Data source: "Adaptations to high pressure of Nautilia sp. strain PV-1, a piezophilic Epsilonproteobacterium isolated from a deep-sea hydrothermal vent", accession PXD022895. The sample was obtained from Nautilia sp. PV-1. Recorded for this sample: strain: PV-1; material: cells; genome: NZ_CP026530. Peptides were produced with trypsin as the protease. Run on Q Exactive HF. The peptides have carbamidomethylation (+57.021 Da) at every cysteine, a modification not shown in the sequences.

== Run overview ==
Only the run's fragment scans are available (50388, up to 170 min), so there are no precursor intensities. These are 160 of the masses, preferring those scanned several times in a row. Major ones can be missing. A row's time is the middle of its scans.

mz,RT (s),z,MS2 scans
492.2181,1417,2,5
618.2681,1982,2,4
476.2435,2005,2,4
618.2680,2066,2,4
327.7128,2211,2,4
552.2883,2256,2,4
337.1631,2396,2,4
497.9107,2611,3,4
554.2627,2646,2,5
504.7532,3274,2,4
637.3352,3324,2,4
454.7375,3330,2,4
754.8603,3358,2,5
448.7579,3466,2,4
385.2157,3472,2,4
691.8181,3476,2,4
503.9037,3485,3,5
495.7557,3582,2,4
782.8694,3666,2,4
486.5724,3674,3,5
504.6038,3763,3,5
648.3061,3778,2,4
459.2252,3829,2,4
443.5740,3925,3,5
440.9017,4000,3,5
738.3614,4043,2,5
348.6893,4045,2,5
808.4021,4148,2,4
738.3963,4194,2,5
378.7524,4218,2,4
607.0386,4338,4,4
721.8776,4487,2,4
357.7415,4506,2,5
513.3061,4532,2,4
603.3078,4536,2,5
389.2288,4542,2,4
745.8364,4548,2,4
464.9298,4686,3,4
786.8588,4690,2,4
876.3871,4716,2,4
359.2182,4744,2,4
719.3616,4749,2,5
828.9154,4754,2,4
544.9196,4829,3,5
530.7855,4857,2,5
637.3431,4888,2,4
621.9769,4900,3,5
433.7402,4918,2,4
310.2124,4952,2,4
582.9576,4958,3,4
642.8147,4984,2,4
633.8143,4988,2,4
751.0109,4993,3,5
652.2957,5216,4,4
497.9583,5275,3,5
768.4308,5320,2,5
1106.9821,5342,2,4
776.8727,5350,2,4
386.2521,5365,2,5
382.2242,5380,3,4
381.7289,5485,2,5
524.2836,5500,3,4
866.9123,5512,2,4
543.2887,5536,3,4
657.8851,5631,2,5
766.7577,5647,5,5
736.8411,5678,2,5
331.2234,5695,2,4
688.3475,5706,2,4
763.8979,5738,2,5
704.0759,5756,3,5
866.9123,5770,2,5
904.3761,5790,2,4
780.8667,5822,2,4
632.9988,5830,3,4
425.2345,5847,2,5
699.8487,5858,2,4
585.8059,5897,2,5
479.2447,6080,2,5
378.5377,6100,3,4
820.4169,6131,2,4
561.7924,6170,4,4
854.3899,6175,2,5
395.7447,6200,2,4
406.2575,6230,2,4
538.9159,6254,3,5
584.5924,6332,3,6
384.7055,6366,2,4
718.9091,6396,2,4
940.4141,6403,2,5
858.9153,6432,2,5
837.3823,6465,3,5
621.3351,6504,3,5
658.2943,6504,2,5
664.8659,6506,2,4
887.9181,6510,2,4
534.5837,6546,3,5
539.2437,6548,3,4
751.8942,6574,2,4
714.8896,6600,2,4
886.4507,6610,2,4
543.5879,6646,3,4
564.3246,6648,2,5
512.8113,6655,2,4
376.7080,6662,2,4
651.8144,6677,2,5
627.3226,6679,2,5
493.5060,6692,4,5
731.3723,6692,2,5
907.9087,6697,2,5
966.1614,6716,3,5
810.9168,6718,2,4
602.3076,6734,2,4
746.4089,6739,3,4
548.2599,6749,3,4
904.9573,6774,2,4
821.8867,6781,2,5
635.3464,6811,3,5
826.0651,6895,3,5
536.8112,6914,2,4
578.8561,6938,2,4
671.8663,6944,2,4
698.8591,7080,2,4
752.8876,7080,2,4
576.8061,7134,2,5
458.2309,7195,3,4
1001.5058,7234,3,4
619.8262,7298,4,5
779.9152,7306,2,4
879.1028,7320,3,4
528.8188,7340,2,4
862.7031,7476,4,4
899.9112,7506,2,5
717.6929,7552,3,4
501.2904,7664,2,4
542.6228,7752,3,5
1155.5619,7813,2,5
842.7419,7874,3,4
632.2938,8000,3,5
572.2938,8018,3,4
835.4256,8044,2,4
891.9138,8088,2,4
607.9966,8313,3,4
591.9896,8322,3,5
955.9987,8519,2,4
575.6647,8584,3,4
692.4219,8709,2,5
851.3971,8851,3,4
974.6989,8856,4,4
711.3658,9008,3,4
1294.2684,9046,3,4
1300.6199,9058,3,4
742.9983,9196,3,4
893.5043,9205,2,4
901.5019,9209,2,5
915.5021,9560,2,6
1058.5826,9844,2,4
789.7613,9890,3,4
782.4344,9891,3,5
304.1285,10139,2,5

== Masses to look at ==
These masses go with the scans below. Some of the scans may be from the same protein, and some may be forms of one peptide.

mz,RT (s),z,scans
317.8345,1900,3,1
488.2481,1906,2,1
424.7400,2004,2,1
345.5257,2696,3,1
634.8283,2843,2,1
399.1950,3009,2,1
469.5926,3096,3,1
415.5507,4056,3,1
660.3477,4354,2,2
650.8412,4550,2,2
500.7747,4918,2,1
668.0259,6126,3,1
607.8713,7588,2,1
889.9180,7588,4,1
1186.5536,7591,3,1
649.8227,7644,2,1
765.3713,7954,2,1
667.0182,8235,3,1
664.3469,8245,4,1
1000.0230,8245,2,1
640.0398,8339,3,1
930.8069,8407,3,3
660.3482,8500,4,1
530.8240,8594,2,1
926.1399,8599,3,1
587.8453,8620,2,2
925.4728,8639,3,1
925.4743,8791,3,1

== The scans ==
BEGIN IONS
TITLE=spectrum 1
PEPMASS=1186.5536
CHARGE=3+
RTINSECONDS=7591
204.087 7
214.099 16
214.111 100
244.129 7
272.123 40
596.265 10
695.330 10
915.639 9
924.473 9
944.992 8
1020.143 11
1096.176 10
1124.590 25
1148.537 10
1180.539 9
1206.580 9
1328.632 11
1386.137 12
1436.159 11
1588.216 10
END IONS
Peak identities: y4 at 596.27, y5 +V at 695.33, y7 +TK at 924.47, y9 +SL at 1124.59, y21(2+) at 1206.58, y25(2+) at 1436.16, b3 +DGV at 272.12, a3 at 244.13, parent-NH3(3+) at 1180.54
Assignment: DGVLDSVTDQDSKDSTYSMSSTLSLTKVEYER via the M+1 peak
Certainty: low

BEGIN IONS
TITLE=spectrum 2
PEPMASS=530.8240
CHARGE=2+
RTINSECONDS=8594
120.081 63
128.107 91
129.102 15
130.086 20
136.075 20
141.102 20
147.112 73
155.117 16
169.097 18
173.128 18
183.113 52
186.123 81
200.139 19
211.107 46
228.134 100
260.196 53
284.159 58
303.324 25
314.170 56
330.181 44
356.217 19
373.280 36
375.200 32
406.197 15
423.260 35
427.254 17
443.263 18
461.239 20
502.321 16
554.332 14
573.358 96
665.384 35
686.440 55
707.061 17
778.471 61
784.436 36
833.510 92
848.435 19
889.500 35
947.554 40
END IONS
Peak identities: y1 +K at 147.11, y2 +I at 260.20, y3 +I at 373.28, y4 +E at 502.32, y5 +A at 573.36, y6 +L at 686.44, y7 +F at 833.51, y8 +N at 947.55, b2 +LN at 228.13, b3 +F at 375.20, y1-H2O at 129.10, y1-NH3 at 130.09, b2-NH3 at 211.11, a2 at 200.14, LAE internal at 314.17, EII internal at 356.22, LAEI internal at 427.25, FLAE internal at 461.24, immonium F at 120.08
Assignment: LNFLAEIIK
Certainty: very high

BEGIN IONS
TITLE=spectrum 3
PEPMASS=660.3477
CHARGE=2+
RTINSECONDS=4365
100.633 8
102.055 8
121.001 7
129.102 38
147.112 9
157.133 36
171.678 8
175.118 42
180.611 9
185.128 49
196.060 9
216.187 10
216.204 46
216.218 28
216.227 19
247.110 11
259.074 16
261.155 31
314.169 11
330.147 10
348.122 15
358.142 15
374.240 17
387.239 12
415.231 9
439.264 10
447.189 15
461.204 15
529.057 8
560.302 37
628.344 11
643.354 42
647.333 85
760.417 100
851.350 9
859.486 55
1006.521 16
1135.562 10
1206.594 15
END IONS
Peak identities: y1 +K at 147.11, y2 +N at 261.16, y3 +I at 374.24, y5 +GE at 560.30, y6 +S at 647.33, y7 +L at 760.42, y8 +V at 859.49, y9 +M(ox) at 1006.52, y10 +E at 1135.56, y11 +A at 1206.59, b2 +IA at 185.13, b3 +E at 314.17, b4 +M(ox) at 461.20, y1-H2O at 129.10, a2 at 157.13, parent-CH4SO(2+) at 628.34, M(ox)V internal at 247.11, AEM(ox) internal at 348.12, AEM(ox)V internal at 447.19, immonium E at 102.06
Assignment: IAEM(ox)VLSGEINK
Certainty: very high

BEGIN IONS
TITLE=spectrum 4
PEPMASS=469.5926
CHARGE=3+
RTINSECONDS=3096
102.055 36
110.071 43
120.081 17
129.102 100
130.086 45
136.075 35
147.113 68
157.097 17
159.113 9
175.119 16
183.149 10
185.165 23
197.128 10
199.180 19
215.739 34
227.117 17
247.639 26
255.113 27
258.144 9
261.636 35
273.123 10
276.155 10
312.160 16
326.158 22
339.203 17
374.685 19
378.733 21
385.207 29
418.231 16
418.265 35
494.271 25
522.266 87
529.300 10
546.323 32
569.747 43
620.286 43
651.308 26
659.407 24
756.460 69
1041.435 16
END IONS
Peak identities: none made
Assignment: no confident match

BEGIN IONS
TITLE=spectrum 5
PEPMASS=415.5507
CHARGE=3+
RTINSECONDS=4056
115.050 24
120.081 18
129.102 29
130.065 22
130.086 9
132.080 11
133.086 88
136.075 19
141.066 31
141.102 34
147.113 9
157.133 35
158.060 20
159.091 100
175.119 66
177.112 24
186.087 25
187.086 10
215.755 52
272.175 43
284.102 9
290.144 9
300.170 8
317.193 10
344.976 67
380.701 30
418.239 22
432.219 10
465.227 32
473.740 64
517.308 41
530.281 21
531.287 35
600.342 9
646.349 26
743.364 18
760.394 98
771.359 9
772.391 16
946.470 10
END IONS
Peak identities: y1 +R at 175.12, y2 +D at 290.14, y3 +K at 418.24, y4 +V at 517.31, y5 +E at 646.35, y6 +N at 760.39, y6(2+) at 380.70, y7 +W at 946.47, y7(2+) at 473.74, y8(2+) +L at 530.28, b2 +GG at 115.05, b3 +A at 186.09, y6-NH3 at 743.36, y7-NH3(2+) at 465.23, LW-CO internal at 272.18, LW internal at 300.17, immonium W at 159.09
Assignment: GGALWNEVKDR
Certainty: very high

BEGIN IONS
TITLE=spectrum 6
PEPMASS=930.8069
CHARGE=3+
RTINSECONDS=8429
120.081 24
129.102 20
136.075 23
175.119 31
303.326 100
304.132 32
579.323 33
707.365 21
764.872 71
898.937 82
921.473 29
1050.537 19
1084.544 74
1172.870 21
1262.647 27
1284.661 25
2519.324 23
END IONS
Peak identities: y1 +R at 175.12, y5 at 579.32, y8 +DNI at 921.47, y9 +Y at 1084.54, y11 +SI at 1284.66, y13(2+) +PM(ox) at 764.87, b3 +VGM(ox) at 304.13, b11 at 1262.65, a2 at 129.10, immonium F at 120.08, immonium Y at 136.08
Assignment: VGM(ox)IFQKPTPFPM(ox)SIYDNIAYGLR
Certainty: high

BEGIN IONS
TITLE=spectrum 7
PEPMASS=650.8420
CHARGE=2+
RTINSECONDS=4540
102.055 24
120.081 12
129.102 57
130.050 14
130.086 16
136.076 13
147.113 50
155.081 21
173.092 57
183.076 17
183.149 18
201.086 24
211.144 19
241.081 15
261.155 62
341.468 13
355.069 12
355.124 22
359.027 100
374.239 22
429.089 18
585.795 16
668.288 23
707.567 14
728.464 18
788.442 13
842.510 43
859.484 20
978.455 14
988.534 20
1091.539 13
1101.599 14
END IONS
Peak identities: y1 +K at 147.11, y2 +N at 261.16, y3 +L at 374.24, y6 +LQL at 728.46, y7 +N at 842.51, b2 +EA at 201.09, y1-H2O at 129.10, y1-NH3 at 130.09, b2-H2O at 183.08, b6-H2O at 668.29, a1 at 102.06, a2 at 173.09
Assignment: EAEENLQLLNK
Certainty: very high

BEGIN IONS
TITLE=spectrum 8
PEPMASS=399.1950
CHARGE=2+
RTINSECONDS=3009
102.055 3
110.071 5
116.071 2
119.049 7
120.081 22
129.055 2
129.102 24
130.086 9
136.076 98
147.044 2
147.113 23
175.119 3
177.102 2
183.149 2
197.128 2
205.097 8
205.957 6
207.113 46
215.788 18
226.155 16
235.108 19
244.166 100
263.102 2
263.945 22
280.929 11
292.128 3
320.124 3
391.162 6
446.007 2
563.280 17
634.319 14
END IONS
Peak identities: y1 +K at 147.11, y2 +P at 244.17, y5 +GFD at 563.28, y6 +A at 634.32, b2 +YA at 235.11, b3 +G at 292.13, y1-H2O at 129.10, y1-NH3 at 130.09, y2-H2O at 226.16, a2 at 207.11, GF-CO internal at 177.10, GF internal at 205.10, FD internal at 263.10, GFD internal at 320.12, AGFD internal at 391.16, immonium F at 120.08, immonium Y at 136.08
Assignment: YAGFDPK
Certainty: very high

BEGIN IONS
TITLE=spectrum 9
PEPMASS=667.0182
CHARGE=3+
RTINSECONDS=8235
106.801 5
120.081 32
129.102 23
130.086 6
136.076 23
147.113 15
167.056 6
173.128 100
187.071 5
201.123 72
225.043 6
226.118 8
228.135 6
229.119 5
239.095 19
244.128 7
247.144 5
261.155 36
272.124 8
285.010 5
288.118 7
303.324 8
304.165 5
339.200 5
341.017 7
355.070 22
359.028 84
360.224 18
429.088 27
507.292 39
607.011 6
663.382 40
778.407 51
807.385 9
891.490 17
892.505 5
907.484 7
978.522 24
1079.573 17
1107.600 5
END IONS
Peak identities: y1 +K at 147.11, y2 +N at 261.16, y3 +V at 360.22, y4 +F at 507.29, y6 +GV at 663.38, y7 +D at 778.41, y8 +I at 891.49, y9 +S at 978.52, y10 +T at 1079.57, b2 +SL at 201.12, b8 at 807.39, y1-H2O at 129.10, y1-NH3 at 130.09, y2-NH3 at 244.13, b4-H2O at 339.20, a2 at 173.13, GE internal at 187.07, ID internal at 229.12, VF internal at 247.14, DGV internal at 272.12, TGE internal at 288.12, GVF internal at 304.17, immonium F at 120.08, immonium Y at 136.08
Assignment: SLVGYTGEITSIDGVFVNK
Certainty: very high

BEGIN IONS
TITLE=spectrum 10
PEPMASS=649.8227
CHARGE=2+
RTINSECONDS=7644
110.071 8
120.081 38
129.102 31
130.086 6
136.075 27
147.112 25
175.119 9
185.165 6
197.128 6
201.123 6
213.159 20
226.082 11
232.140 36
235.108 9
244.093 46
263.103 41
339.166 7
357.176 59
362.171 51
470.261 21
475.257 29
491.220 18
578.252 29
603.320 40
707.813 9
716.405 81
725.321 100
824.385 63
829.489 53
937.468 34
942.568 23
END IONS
Peak identities: y1 +R at 175.12, y2 +G at 232.14, y5 +GSD at 491.22, y6 +S at 578.25, y7 +F at 725.32, y8 +V at 824.39, y9 +L at 937.47, b2 +FD at 263.10, b3 +V at 362.17, b4 +L at 475.26, a2 at 235.11, VL-CO internal at 185.17, VL internal at 213.16, immonium F at 120.08
Assignment: FDVLVFSGSDGR
Certainty: very high

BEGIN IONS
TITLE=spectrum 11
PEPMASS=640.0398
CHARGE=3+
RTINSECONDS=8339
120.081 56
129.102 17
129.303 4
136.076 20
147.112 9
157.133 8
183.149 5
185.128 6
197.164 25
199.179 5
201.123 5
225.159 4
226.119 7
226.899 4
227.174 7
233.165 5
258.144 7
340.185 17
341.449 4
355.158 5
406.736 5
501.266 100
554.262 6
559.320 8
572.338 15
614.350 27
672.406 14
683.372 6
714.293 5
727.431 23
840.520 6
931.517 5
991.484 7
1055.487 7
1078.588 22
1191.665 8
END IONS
Peak identities: none made
Assignment: unidentified

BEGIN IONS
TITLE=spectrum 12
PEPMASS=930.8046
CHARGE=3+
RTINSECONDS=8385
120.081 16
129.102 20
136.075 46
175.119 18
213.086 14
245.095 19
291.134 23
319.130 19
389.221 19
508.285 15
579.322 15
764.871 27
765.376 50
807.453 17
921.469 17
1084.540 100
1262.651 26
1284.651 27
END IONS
The same precursor as scan 6. The peaks in common include scan 6's b11, y1, y5, y8, y9, y11 and y13(2+).
Peak identities: y1 +R at 175.12, y4 +YGL at 508.29, y5 +A at 579.32, y8 +DNI at 921.47, y9 +Y at 1084.54, y11 +SI at 1284.65, y13(2+) +PM(ox) at 764.87, b11 at 1262.65, a2 at 129.10, PM(ox) internal at 245.10, immonium F at 120.08, immonium Y at 136.08, y13(2+) iso1 at 765.38
Assignment: VGM(ox)IFQKPTPFPM(ox)SIYDNIAYGLR
Certainty: high

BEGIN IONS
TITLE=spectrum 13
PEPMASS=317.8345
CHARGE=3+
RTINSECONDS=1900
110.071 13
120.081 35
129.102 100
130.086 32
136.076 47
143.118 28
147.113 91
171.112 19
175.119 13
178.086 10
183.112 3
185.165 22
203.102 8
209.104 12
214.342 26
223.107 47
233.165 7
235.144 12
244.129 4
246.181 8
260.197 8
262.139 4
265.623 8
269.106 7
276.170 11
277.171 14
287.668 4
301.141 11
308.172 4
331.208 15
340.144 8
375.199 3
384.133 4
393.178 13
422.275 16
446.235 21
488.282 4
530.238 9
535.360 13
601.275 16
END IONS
Peak identities: y1 +R at 175.12, y3 +GV at 331.21, y4 +D at 446.24, y5(2+) +K at 287.67, a2 at 203.10, immonium F at 120.08
Assignment: TEFKDGVR
Certainty: moderate

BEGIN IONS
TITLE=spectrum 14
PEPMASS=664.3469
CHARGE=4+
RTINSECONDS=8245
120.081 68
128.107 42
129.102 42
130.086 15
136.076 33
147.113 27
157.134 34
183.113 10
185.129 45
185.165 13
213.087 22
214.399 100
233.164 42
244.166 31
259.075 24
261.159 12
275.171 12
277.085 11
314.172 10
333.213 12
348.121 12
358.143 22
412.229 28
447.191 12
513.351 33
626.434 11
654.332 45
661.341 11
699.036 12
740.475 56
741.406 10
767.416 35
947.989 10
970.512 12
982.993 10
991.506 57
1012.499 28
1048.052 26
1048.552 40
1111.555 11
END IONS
Relative to scan 3, this peptide measures about 1334.68 Da heavier. The peaks in common include scan 3's b2, b3 and y1.
Peak identities: y1 +K at 147.11, y3 +GA at 275.17, y4 +H at 412.23, y6 +NQ at 654.33, y7 +L at 767.42, y9 +NM at 1012.50, y10 +V at 1111.56, y13(2+) +KEI at 741.41, y17(2+) at 947.99, y18(2+) +S at 991.51, y18(3+) at 661.34, y19(2+) +L at 1048.05, y19(3+) at 699.04, b2 +IA at 185.13, b3 +E at 314.17, y1-H2O at 129.10, y1-NH3 at 130.09, y18-NH3(2+) at 982.99, a2 at 157.13, AEM(ox) internal at 348.12, AEM(ox)V internal at 447.19, y19(2+) iso1 at 1048.55
Assignment: IAEM(ox)VLSGEINKEIVNMLNQHGAK
Certainty: very high

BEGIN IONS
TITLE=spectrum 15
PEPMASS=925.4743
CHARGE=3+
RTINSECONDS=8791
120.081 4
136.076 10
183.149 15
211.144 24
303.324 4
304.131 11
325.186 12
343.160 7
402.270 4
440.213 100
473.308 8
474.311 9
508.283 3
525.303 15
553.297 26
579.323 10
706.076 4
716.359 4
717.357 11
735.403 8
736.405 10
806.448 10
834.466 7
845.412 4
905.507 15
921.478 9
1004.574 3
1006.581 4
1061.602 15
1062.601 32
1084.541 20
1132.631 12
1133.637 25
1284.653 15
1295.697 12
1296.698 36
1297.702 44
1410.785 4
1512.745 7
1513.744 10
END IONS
Against scan 12, this peptide measures about 15.99 Da lighter. Shared peaks include scan 12's y4, y5, y8, y9 and y11.
Peak identities: y4 at 508.28, y5 +A at 579.32, y7 +NI at 806.45, y8 +D at 921.48, y9 +Y at 1084.54, y11 +SI at 1284.65, y13 +PM at 1512.75, b3 +VGM(ox) at 304.13, immonium F at 120.08, immonium Y at 136.08, y13 iso1 at 1513.74
Assignment: VGM(ox)IFQKPTPFPMSIYDNIAYGLR
Certainty: high

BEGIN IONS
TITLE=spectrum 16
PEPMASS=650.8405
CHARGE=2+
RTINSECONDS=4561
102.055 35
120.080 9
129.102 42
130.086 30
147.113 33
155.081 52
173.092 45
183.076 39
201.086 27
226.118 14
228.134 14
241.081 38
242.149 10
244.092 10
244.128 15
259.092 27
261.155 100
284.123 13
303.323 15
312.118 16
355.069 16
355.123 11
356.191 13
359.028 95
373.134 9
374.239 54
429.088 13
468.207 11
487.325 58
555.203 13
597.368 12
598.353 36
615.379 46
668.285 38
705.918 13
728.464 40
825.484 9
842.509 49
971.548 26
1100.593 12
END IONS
Same precursor as scan 7 and at about the same time. Recurring here: that scan's b2, y1, y2, y3, y6 and y7.
Peak identities: y1 +K at 147.11, y2 +N at 261.16, y3 +L at 374.24, y4 +L at 487.33, y5 +Q at 615.38, y6 +L at 728.46, y7 +N at 842.51, y8 +E at 971.55, y9 +E at 1100.59, b2 +EA at 201.09, y1-H2O at 129.10, y1-NH3 at 130.09, y2-NH3 at 244.13, y5-NH3 at 598.35, y7-NH3 at 825.48, b2-H2O at 183.08, b3-H2O at 312.12, b5-H2O at 555.20, b6-H2O at 668.29, a1 at 102.06, a2 at 173.09, NL internal at 228.13, EE-H2O internal at 241.08, LQ internal at 242.15, EN internal at 244.09, EE internal at 259.09, EEN-H2O internal at 355.12, NLQ internal at 356.19, EEN internal at 373.13
Assignment: EAEENLQLLNK
Certainty: very high

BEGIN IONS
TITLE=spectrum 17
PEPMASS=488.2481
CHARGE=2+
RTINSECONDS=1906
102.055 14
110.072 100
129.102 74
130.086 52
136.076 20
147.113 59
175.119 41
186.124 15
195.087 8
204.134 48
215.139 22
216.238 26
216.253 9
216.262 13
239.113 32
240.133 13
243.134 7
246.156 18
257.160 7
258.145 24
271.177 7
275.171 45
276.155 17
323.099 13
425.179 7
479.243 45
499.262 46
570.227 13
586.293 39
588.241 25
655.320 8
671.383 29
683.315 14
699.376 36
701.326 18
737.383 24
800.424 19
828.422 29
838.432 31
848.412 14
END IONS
Peak identities: y1 +K at 147.11, y2 +G at 204.13, y3 +A at 275.17, y7 at 737.38, y8 +T at 838.43, b2 +HT at 239.11, b4 +AD at 425.18, b5 +Y at 588.24, b6 +I at 701.33, y1-H2O at 129.10, y1-NH3 at 130.09, y2-H2O at 186.12, y3-H2O at 257.16, y3-NH3 at 258.15, b5-H2O at 570.23, b6-H2O at 683.32, parent-H2O(2+) at 479.24, immonium H at 110.07, immonium Y at 136.08
Assignment: HTADYIAGK
Certainty: very high

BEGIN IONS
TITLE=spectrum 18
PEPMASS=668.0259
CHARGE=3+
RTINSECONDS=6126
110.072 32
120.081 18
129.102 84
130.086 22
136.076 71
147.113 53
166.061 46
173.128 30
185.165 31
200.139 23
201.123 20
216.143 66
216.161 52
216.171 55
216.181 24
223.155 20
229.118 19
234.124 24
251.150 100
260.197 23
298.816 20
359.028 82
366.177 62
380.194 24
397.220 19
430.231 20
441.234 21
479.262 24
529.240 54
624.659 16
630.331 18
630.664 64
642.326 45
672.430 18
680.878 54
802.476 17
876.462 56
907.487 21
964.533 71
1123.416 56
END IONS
Peak identities: y1 +K at 147.11, y2 +L at 260.20, y6 at 672.43, y8 +YE at 964.53, y12(2+) at 680.88, y15(2+) +DLY at 876.46, y16(3+) +H at 630.33, b2 +IH at 251.15, b3 +D at 366.18, b4 +L at 479.26, b5 +Y at 642.33, y1-H2O at 129.10, y1-NH3 at 130.09, a2 at 223.16, DL-CO internal at 201.12, DL internal at 229.12, PGNK internal at 397.22, HDLY internal at 529.24, immonium H at 110.07, immonium Y at 136.08
Assignment: IHDLYPGNKYEGEILLK
Certainty: very high

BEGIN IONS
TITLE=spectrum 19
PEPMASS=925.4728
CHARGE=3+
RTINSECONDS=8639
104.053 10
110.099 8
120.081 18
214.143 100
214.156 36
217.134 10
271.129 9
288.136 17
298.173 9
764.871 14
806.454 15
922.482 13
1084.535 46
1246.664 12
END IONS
Compared with scan 12, this peptide measures about 16.00 Da lighter. The peaks in common include that scan's y9 and y13(2+). Shifted by that mass: scan 12's b11 to 1246.66.
Peak identities: y7 at 806.45, y9 +YD at 1084.54, y13(2+) at 764.87, b3 +VGM at 288.14, b11 at 1246.66, immonium M at 104.05, immonium F at 120.08
Assignment: VGMIFQKPTPFPM(ox)SIYDNIAYGLR
Certainty: low

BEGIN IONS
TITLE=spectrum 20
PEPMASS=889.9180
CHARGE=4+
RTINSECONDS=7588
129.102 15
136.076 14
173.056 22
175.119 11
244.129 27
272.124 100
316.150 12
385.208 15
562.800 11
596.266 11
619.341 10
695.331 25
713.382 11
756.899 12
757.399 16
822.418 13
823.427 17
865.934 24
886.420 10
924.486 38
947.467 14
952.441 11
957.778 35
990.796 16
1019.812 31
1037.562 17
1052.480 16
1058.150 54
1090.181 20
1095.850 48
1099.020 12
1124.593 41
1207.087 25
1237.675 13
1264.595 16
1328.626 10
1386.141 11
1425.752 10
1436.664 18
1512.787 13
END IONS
Peak identities: y1 +R at 175.12, y4 +EYE at 596.27, y5 +V at 695.33, y6 +K at 823.43, y7 +T at 924.49, y8 +L at 1037.56, y9 +S at 1124.59, y9(2+) at 562.80, y10 +L at 1237.68, y10(2+) at 619.34, y12 +ST at 1425.75, y12(2+) at 713.38, y13 +S at 1512.79, y13(2+) at 756.90, y14(2+) +M at 822.42, y15(2+) +S at 865.93, y16(2+) +Y at 947.47, y19(2+) +DST at 1099.02, y25(3+) at 957.78, y26(3+) +V at 990.80, y27(3+) +S at 1019.81, y28(3+) +D at 1058.15, y29(3+) +L at 1095.85, b2 +DG at 173.06, b3 +V at 272.12, b4 +L at 385.21, a3 at 244.13, LDS internal at 316.15, immonium Y at 136.08, y13(2+) iso1 at 757.40
Assignment: DGVLDSVTDQDSKDSTYSMSSTLSLTKVEYER
Certainty: very high

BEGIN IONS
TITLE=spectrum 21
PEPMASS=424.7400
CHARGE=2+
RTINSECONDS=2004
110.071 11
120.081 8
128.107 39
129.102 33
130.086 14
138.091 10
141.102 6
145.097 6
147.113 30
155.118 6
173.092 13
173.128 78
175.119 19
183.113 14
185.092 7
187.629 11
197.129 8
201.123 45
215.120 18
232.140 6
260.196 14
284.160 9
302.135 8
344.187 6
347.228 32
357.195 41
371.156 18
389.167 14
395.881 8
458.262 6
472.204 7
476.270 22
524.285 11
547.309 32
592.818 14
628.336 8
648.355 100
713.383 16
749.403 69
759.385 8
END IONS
Peak identities: y1 +K at 147.11, y2 +I at 260.20, y3 +S at 347.23, y4 +E at 476.27, y5 +A at 547.31, y6 +T at 648.36, y7 +T at 749.40, b2 +VT at 201.12, y1-H2O at 129.10, y1-NH3 at 130.09, y4-H2O at 458.26, b2-H2O at 183.11, b3-H2O at 284.16, a2 at 173.13, TA-CO internal at 145.10, TA internal at 173.09, TAE internal at 302.14, TAES internal at 389.17
Assignment: VTTAESIK
Certainty: very high

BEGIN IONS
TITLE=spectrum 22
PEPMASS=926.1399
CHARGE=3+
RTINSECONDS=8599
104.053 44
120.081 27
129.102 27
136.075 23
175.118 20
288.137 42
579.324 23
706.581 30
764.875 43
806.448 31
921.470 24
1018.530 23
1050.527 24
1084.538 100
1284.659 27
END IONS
Peak identities: y1 +R at 175.12, y5 at 579.32, y7 +NI at 806.45, y8 +D at 921.47, y9 +Y at 1084.54, y11 +SI at 1284.66, y13(2+) +PM(ox) at 764.88, b3 +VGM at 288.14, a2 at 129.10, immonium M at 104.05, immonium F at 120.08, immonium Y at 136.08
Assignment: VGMIFQKPTPFPM(ox)SIYDNIAYGLR via the M+2 peak
Certainty: high

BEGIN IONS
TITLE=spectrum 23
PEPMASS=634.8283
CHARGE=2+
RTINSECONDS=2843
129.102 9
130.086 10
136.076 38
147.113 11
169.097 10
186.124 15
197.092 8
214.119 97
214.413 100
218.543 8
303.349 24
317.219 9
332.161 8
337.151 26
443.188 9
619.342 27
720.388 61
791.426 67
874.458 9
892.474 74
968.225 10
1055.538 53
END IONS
Peak identities: y1 +K at 147.11, y3 +GI at 317.22, y7 at 619.34, y8 +T at 720.39, y9 +A at 791.43, y10 +T at 892.47, y11 +Y at 1055.54, b2 +VN at 214.12, y1-H2O at 129.10, y1-NH3 at 130.09, y10-H2O at 874.46, b2-NH3 at 197.09, a2 at 186.12, immonium Y at 136.08
Assignment: VNYTATGSGTGIK
Certainty: very high

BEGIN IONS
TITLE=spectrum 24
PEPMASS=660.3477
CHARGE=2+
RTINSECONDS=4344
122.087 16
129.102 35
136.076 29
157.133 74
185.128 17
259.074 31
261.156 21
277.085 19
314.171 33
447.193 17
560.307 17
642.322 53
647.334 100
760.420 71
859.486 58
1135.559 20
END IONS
The same precursor as scan 3 and at about the same time. Recurring here: scan 3's b2, b3, y2, y5, y6, y7, y8 and y10.
Peak identities: y2 +NK at 261.16, y5 +GEI at 560.31, y6 +S at 647.33, y7 +L at 760.42, y8 +V at 859.49, y10 +EM(ox) at 1135.56, b2 +IA at 185.13, b3 +E at 314.17, y1-H2O at 129.10, a2 at 157.13, EM(ox)-H2O internal at 259.07, EM(ox) internal at 277.09, AEM(ox)V internal at 447.19
Assignment: IAEM(ox)VLSGEINK
Certainty: very high

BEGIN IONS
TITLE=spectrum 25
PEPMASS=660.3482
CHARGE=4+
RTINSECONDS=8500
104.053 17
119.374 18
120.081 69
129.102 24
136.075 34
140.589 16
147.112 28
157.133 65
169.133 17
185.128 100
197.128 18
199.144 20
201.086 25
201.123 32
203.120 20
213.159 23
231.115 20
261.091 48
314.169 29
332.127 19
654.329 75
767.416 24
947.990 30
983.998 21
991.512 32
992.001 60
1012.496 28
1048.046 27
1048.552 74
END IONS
Against scan 14, the neutral mass is about 15.99 Da lighter. Recurring here: scan 14's b3, y1, y6, y7, y9, y17(2+), y18(2+) and y19(2+).
Peak identities: y1 +K at 147.11, y6 at 654.33, y7 +L at 767.42, y9 +NM at 1012.50, y17(2+) at 947.99, y18(2+) +S at 991.51, y19(2+) +L at 1048.05, b2 +IA at 185.13, b3 +E at 314.17, y1-H2O at 129.10, y2-NH3 at 201.12, a2 at 157.13, AE internal at 201.09, MV-CO internal at 203.12, VL internal at 213.16, MV internal at 231.12, EM internal at 261.09, AEM internal at 332.13, immonium M at 104.05
Assignment: IAEMVLSGEINKEIVNMLNQHGAK
Certainty: high

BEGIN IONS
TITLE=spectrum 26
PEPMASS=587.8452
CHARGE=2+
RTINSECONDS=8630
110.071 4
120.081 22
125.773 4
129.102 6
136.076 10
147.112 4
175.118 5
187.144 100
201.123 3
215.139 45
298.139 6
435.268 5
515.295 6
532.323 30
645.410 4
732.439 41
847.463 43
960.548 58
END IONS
Peak identities: y1 +R at 175.12, y3 +FI at 435.27, y4 +P at 532.32, y5 +L at 645.41, y6 +S at 732.44, y7 +D at 847.46, y8 +L at 960.55, b2 +TL at 215.14, y4-NH3 at 515.30, a2 at 187.14, SL internal at 201.12, immonium F at 120.08
Assignment: TLLDSLPFIR
Certainty: very high

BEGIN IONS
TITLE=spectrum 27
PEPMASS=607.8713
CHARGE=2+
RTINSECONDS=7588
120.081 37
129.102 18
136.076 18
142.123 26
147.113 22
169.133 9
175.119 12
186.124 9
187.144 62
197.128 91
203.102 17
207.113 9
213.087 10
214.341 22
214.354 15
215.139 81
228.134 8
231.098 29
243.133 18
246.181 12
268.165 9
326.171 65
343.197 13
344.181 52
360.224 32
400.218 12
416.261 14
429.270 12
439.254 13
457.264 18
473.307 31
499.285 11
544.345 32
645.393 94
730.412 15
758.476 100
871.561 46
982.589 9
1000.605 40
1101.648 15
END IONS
Peak identities: y1 +K at 147.11, y2 +V at 246.18, y3 +N at 360.22, y4 +L at 473.31, y5 +A at 544.35, y6 +T at 645.39, y7 +L at 758.48, y8 +I at 871.56, y9 +E at 1000.61, y10 +T at 1101.65, b2 +IT at 215.14, b3 +E at 344.18, b4 +I at 457.26, y1-H2O at 129.10, y3-NH3 at 343.20, y9-H2O at 982.59, b2-H2O at 197.13, b3-H2O at 326.17, b4-H2O at 439.25, a2 at 187.14, a4 at 429.27, TE-CO internal at 203.10, TE-H2O internal at 213.09, LN internal at 228.13, TE internal at 231.10, EI internal at 243.13, TALN internal at 400.22
Assignment: ITEILTALNVK
Certainty: very high

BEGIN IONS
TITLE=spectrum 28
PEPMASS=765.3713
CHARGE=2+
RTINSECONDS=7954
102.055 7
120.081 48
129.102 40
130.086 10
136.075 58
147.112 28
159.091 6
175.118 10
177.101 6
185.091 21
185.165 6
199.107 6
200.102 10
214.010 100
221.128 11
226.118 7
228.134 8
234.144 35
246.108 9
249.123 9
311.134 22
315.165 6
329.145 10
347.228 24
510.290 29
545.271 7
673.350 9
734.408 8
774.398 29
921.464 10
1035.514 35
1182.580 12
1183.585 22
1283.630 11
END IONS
Peak identities: y1 +K at 147.11, y2 +S at 234.14, y3 +L at 347.23, y4 +Y at 510.29, y5 +Y at 673.35, y6 +T at 774.40, y7 +F at 921.46, y8 +N at 1035.51, y9 +F at 1182.58, y10 +T at 1283.63, b3 +SGT at 246.11, y1-H2O at 129.10, y1-NH3 at 130.09, b4-H2O at 329.15, TF-CO internal at 221.13, TF internal at 249.12, immonium F at 120.08, immonium Y at 136.08, y9 iso1 at 1183.59
Assignment: SGTTFNFTYYLSK via the M+1 peak
Certainty: very high

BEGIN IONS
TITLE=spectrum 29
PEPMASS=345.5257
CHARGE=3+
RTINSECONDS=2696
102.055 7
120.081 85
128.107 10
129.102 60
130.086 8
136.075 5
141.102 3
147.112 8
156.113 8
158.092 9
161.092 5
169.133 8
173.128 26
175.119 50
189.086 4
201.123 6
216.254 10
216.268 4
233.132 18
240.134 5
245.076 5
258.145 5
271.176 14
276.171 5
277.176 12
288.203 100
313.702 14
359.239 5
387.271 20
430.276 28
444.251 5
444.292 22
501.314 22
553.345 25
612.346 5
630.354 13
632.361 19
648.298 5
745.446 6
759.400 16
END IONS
Peak identities: none made
Assignment: not identified

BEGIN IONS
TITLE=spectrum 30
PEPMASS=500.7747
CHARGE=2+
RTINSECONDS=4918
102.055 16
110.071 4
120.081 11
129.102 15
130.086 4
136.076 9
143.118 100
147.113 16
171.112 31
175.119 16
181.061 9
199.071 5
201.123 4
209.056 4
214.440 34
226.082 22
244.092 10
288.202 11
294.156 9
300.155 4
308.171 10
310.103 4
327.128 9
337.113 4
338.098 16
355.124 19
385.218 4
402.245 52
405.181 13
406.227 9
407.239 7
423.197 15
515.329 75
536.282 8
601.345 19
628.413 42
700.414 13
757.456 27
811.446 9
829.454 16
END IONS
Peak identities: y1 +R at 175.12, y2 +L at 288.20, y3 +N at 402.25, y4 +I at 515.33, y5 +L at 628.41, y6 +E at 757.46, b2 +EN at 244.09, y3-NH3 at 385.22, b2-H2O at 226.08, b3-H2O at 355.12, a1 at 102.06
Assignment: ENELINLR
Certainty: very high
Likely interfering peptide: GIEVGHIFK, 2+, precursor 500.28. Ions: y1 at 147.11, b2 at 171.11, b3 at 300.16, y5 at 601.35, y6 at 700.41, y7 at 829.45

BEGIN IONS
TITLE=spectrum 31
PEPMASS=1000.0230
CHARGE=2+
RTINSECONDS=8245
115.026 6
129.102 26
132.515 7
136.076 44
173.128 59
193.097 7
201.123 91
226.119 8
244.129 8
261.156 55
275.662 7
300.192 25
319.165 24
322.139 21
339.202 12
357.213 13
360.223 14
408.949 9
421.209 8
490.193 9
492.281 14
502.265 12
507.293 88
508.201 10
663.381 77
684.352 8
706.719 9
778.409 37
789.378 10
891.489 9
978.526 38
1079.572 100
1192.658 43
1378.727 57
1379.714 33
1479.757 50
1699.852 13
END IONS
The same neutral mass as scan 9, at another charge and at about the same time. Shared peaks include that scan's y2, y3, y4, y6, y7, y8, y9 and y10.
Peak identities: y2 +NK at 261.16, y3 +V at 360.22, y4 +F at 507.29, y6 +GV at 663.38, y7 +D at 778.41, y8 +I at 891.49, y9 +S at 978.53, y10 +T at 1079.57, y11 +I at 1192.66, y13 +GE at 1378.73, y14 +T at 1479.76, y16 +GY at 1699.85, b2 +SL at 201.12, b3 +V at 300.19, b4 +G at 357.21, y1-H2O at 129.10, y2-NH3 at 244.13, b4-H2O at 339.20, b5-H2O at 502.27, b8-H2O at 789.38, a2 at 173.13, GYT internal at 322.14, VGYT internal at 421.21, immonium Y at 136.08
Assignment: SLVGYTGEITSIDGVFVNK
Certainty: very high

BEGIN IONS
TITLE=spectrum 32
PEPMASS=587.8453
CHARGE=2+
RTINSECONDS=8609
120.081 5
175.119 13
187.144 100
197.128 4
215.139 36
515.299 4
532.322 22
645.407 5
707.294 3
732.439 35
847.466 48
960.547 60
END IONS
Same precursor as scan 26 and at about the same time. The peaks in common include that scan's b2, y1, y4, y5, y6, y7 and y8.
Peak identities: y1 +R at 175.12, y4 +PFI at 532.32, y5 +L at 645.41, y6 +S at 732.44, y7 +D at 847.47, y8 +L at 960.55, b2 +TL at 215.14, y4-NH3 at 515.30, b2-H2O at 197.13, a2 at 187.14, immonium F at 120.08
Assignment: TLLDSLPFIR
Certainty: very high

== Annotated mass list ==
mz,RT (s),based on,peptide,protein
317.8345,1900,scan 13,TEFKDGVR (uncertain),"argB, if the peptide is right"
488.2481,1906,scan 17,HTADYIAGK,pstB
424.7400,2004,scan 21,VTTAESIK,argB
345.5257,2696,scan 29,unknown,-
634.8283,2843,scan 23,VNYTATGSGTGIK,pstS
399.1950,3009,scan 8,YAGFDPK,pstS
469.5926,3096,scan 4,unknown,-
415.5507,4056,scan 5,GGALWNEVKDR,pstB
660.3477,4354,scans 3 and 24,IAEM(ox)VLSGEINK,argB
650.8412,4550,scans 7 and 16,EAEENLQLLNK,diguanylate cyclase (B9L9Z0)
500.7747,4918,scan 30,ENELINLR,pstB
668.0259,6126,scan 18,IHDLYPGNKYEGEILLK,pstB
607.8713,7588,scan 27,ITEILTALNVK,argB
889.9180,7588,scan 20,DGVLDSVTDQDSKDSTYSMSSTLSLTKVEYER,-
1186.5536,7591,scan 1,DGVLDSVTDQDSKDSTYSMSSTLSLTKVEYER via the M+1 peak (uncertain),-
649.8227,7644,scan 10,FDVLVFSGSDGR,Prepilin-type N-terminal cleavage/methylation domain protein (B9L9D1)
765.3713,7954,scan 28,SGTTFNFTYYLSK via the M+1 peak,pstS
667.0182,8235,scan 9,SLVGYTGEITSIDGVFVNK,argB
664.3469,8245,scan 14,IAEM(ox)VLSGEINKEIVNMLNQHGAK,argB
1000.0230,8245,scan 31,SLVGYTGEITSIDGVFVNK,argB
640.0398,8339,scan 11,unknown,-
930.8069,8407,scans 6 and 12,VGM(ox)IFQKPTPFPM(ox)SIYDNIAYGLR,pstB
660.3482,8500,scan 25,IAEMVLSGEINKEIVNMLNQHGAK,argB
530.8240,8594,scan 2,LNFLAEIIK,diguanylate cyclase (B9L9Z0)
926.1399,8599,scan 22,VGMIFQKPTPFPM(ox)SIYDNIAYGLR via the M+2 peak,pstB
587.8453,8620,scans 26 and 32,TLLDSLPFIR,argB
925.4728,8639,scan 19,VGMIFQKPTPFPM(ox)SIYDNIAYGLR (uncertain),"pstB, if the peptide is right"
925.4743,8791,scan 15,VGM(ox)IFQKPTPFPMSIYDNIAYGLR,pstB

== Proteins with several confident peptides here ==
- Scans 2, 7 and 16: 2 peptides of diguanylate cyclase (NAMH_1049, B9L9Z0, Nautilia profundicola). These scans cover residues 123-131 and 135-145 of its 391 residues.
- Scans 3, 9, 14, 21, 24, 25, 26, 27, 31 and 32: 6 peptides of Acetylglutamate kinase (argB, B9L987, Nautilia profundicola). These scans cover residues 10-19, 68-78, 87-118 and 134-152 of its 280 residues. Scan 13 may belong here too.
- Scans 5, 6, 12, 15, 17, 18, 22 and 30: 5 peptides of Phosphate ABC transporter, ATP-binding protein (pstB, B9L7X6, Nautilia profundicola). These scans cover residues 60-76, 92-99, 102-125, 145-155 and 256-264 of its 266 residues. Scan 19 may belong here too.
- Scans 8, 23 and 28: 3 peptides of Phosphate-binding protein (pstS, B9L7X3, Nautilia profundicola). These scans cover residues 46-58, 152-164 and 248-254 of its 332 residues.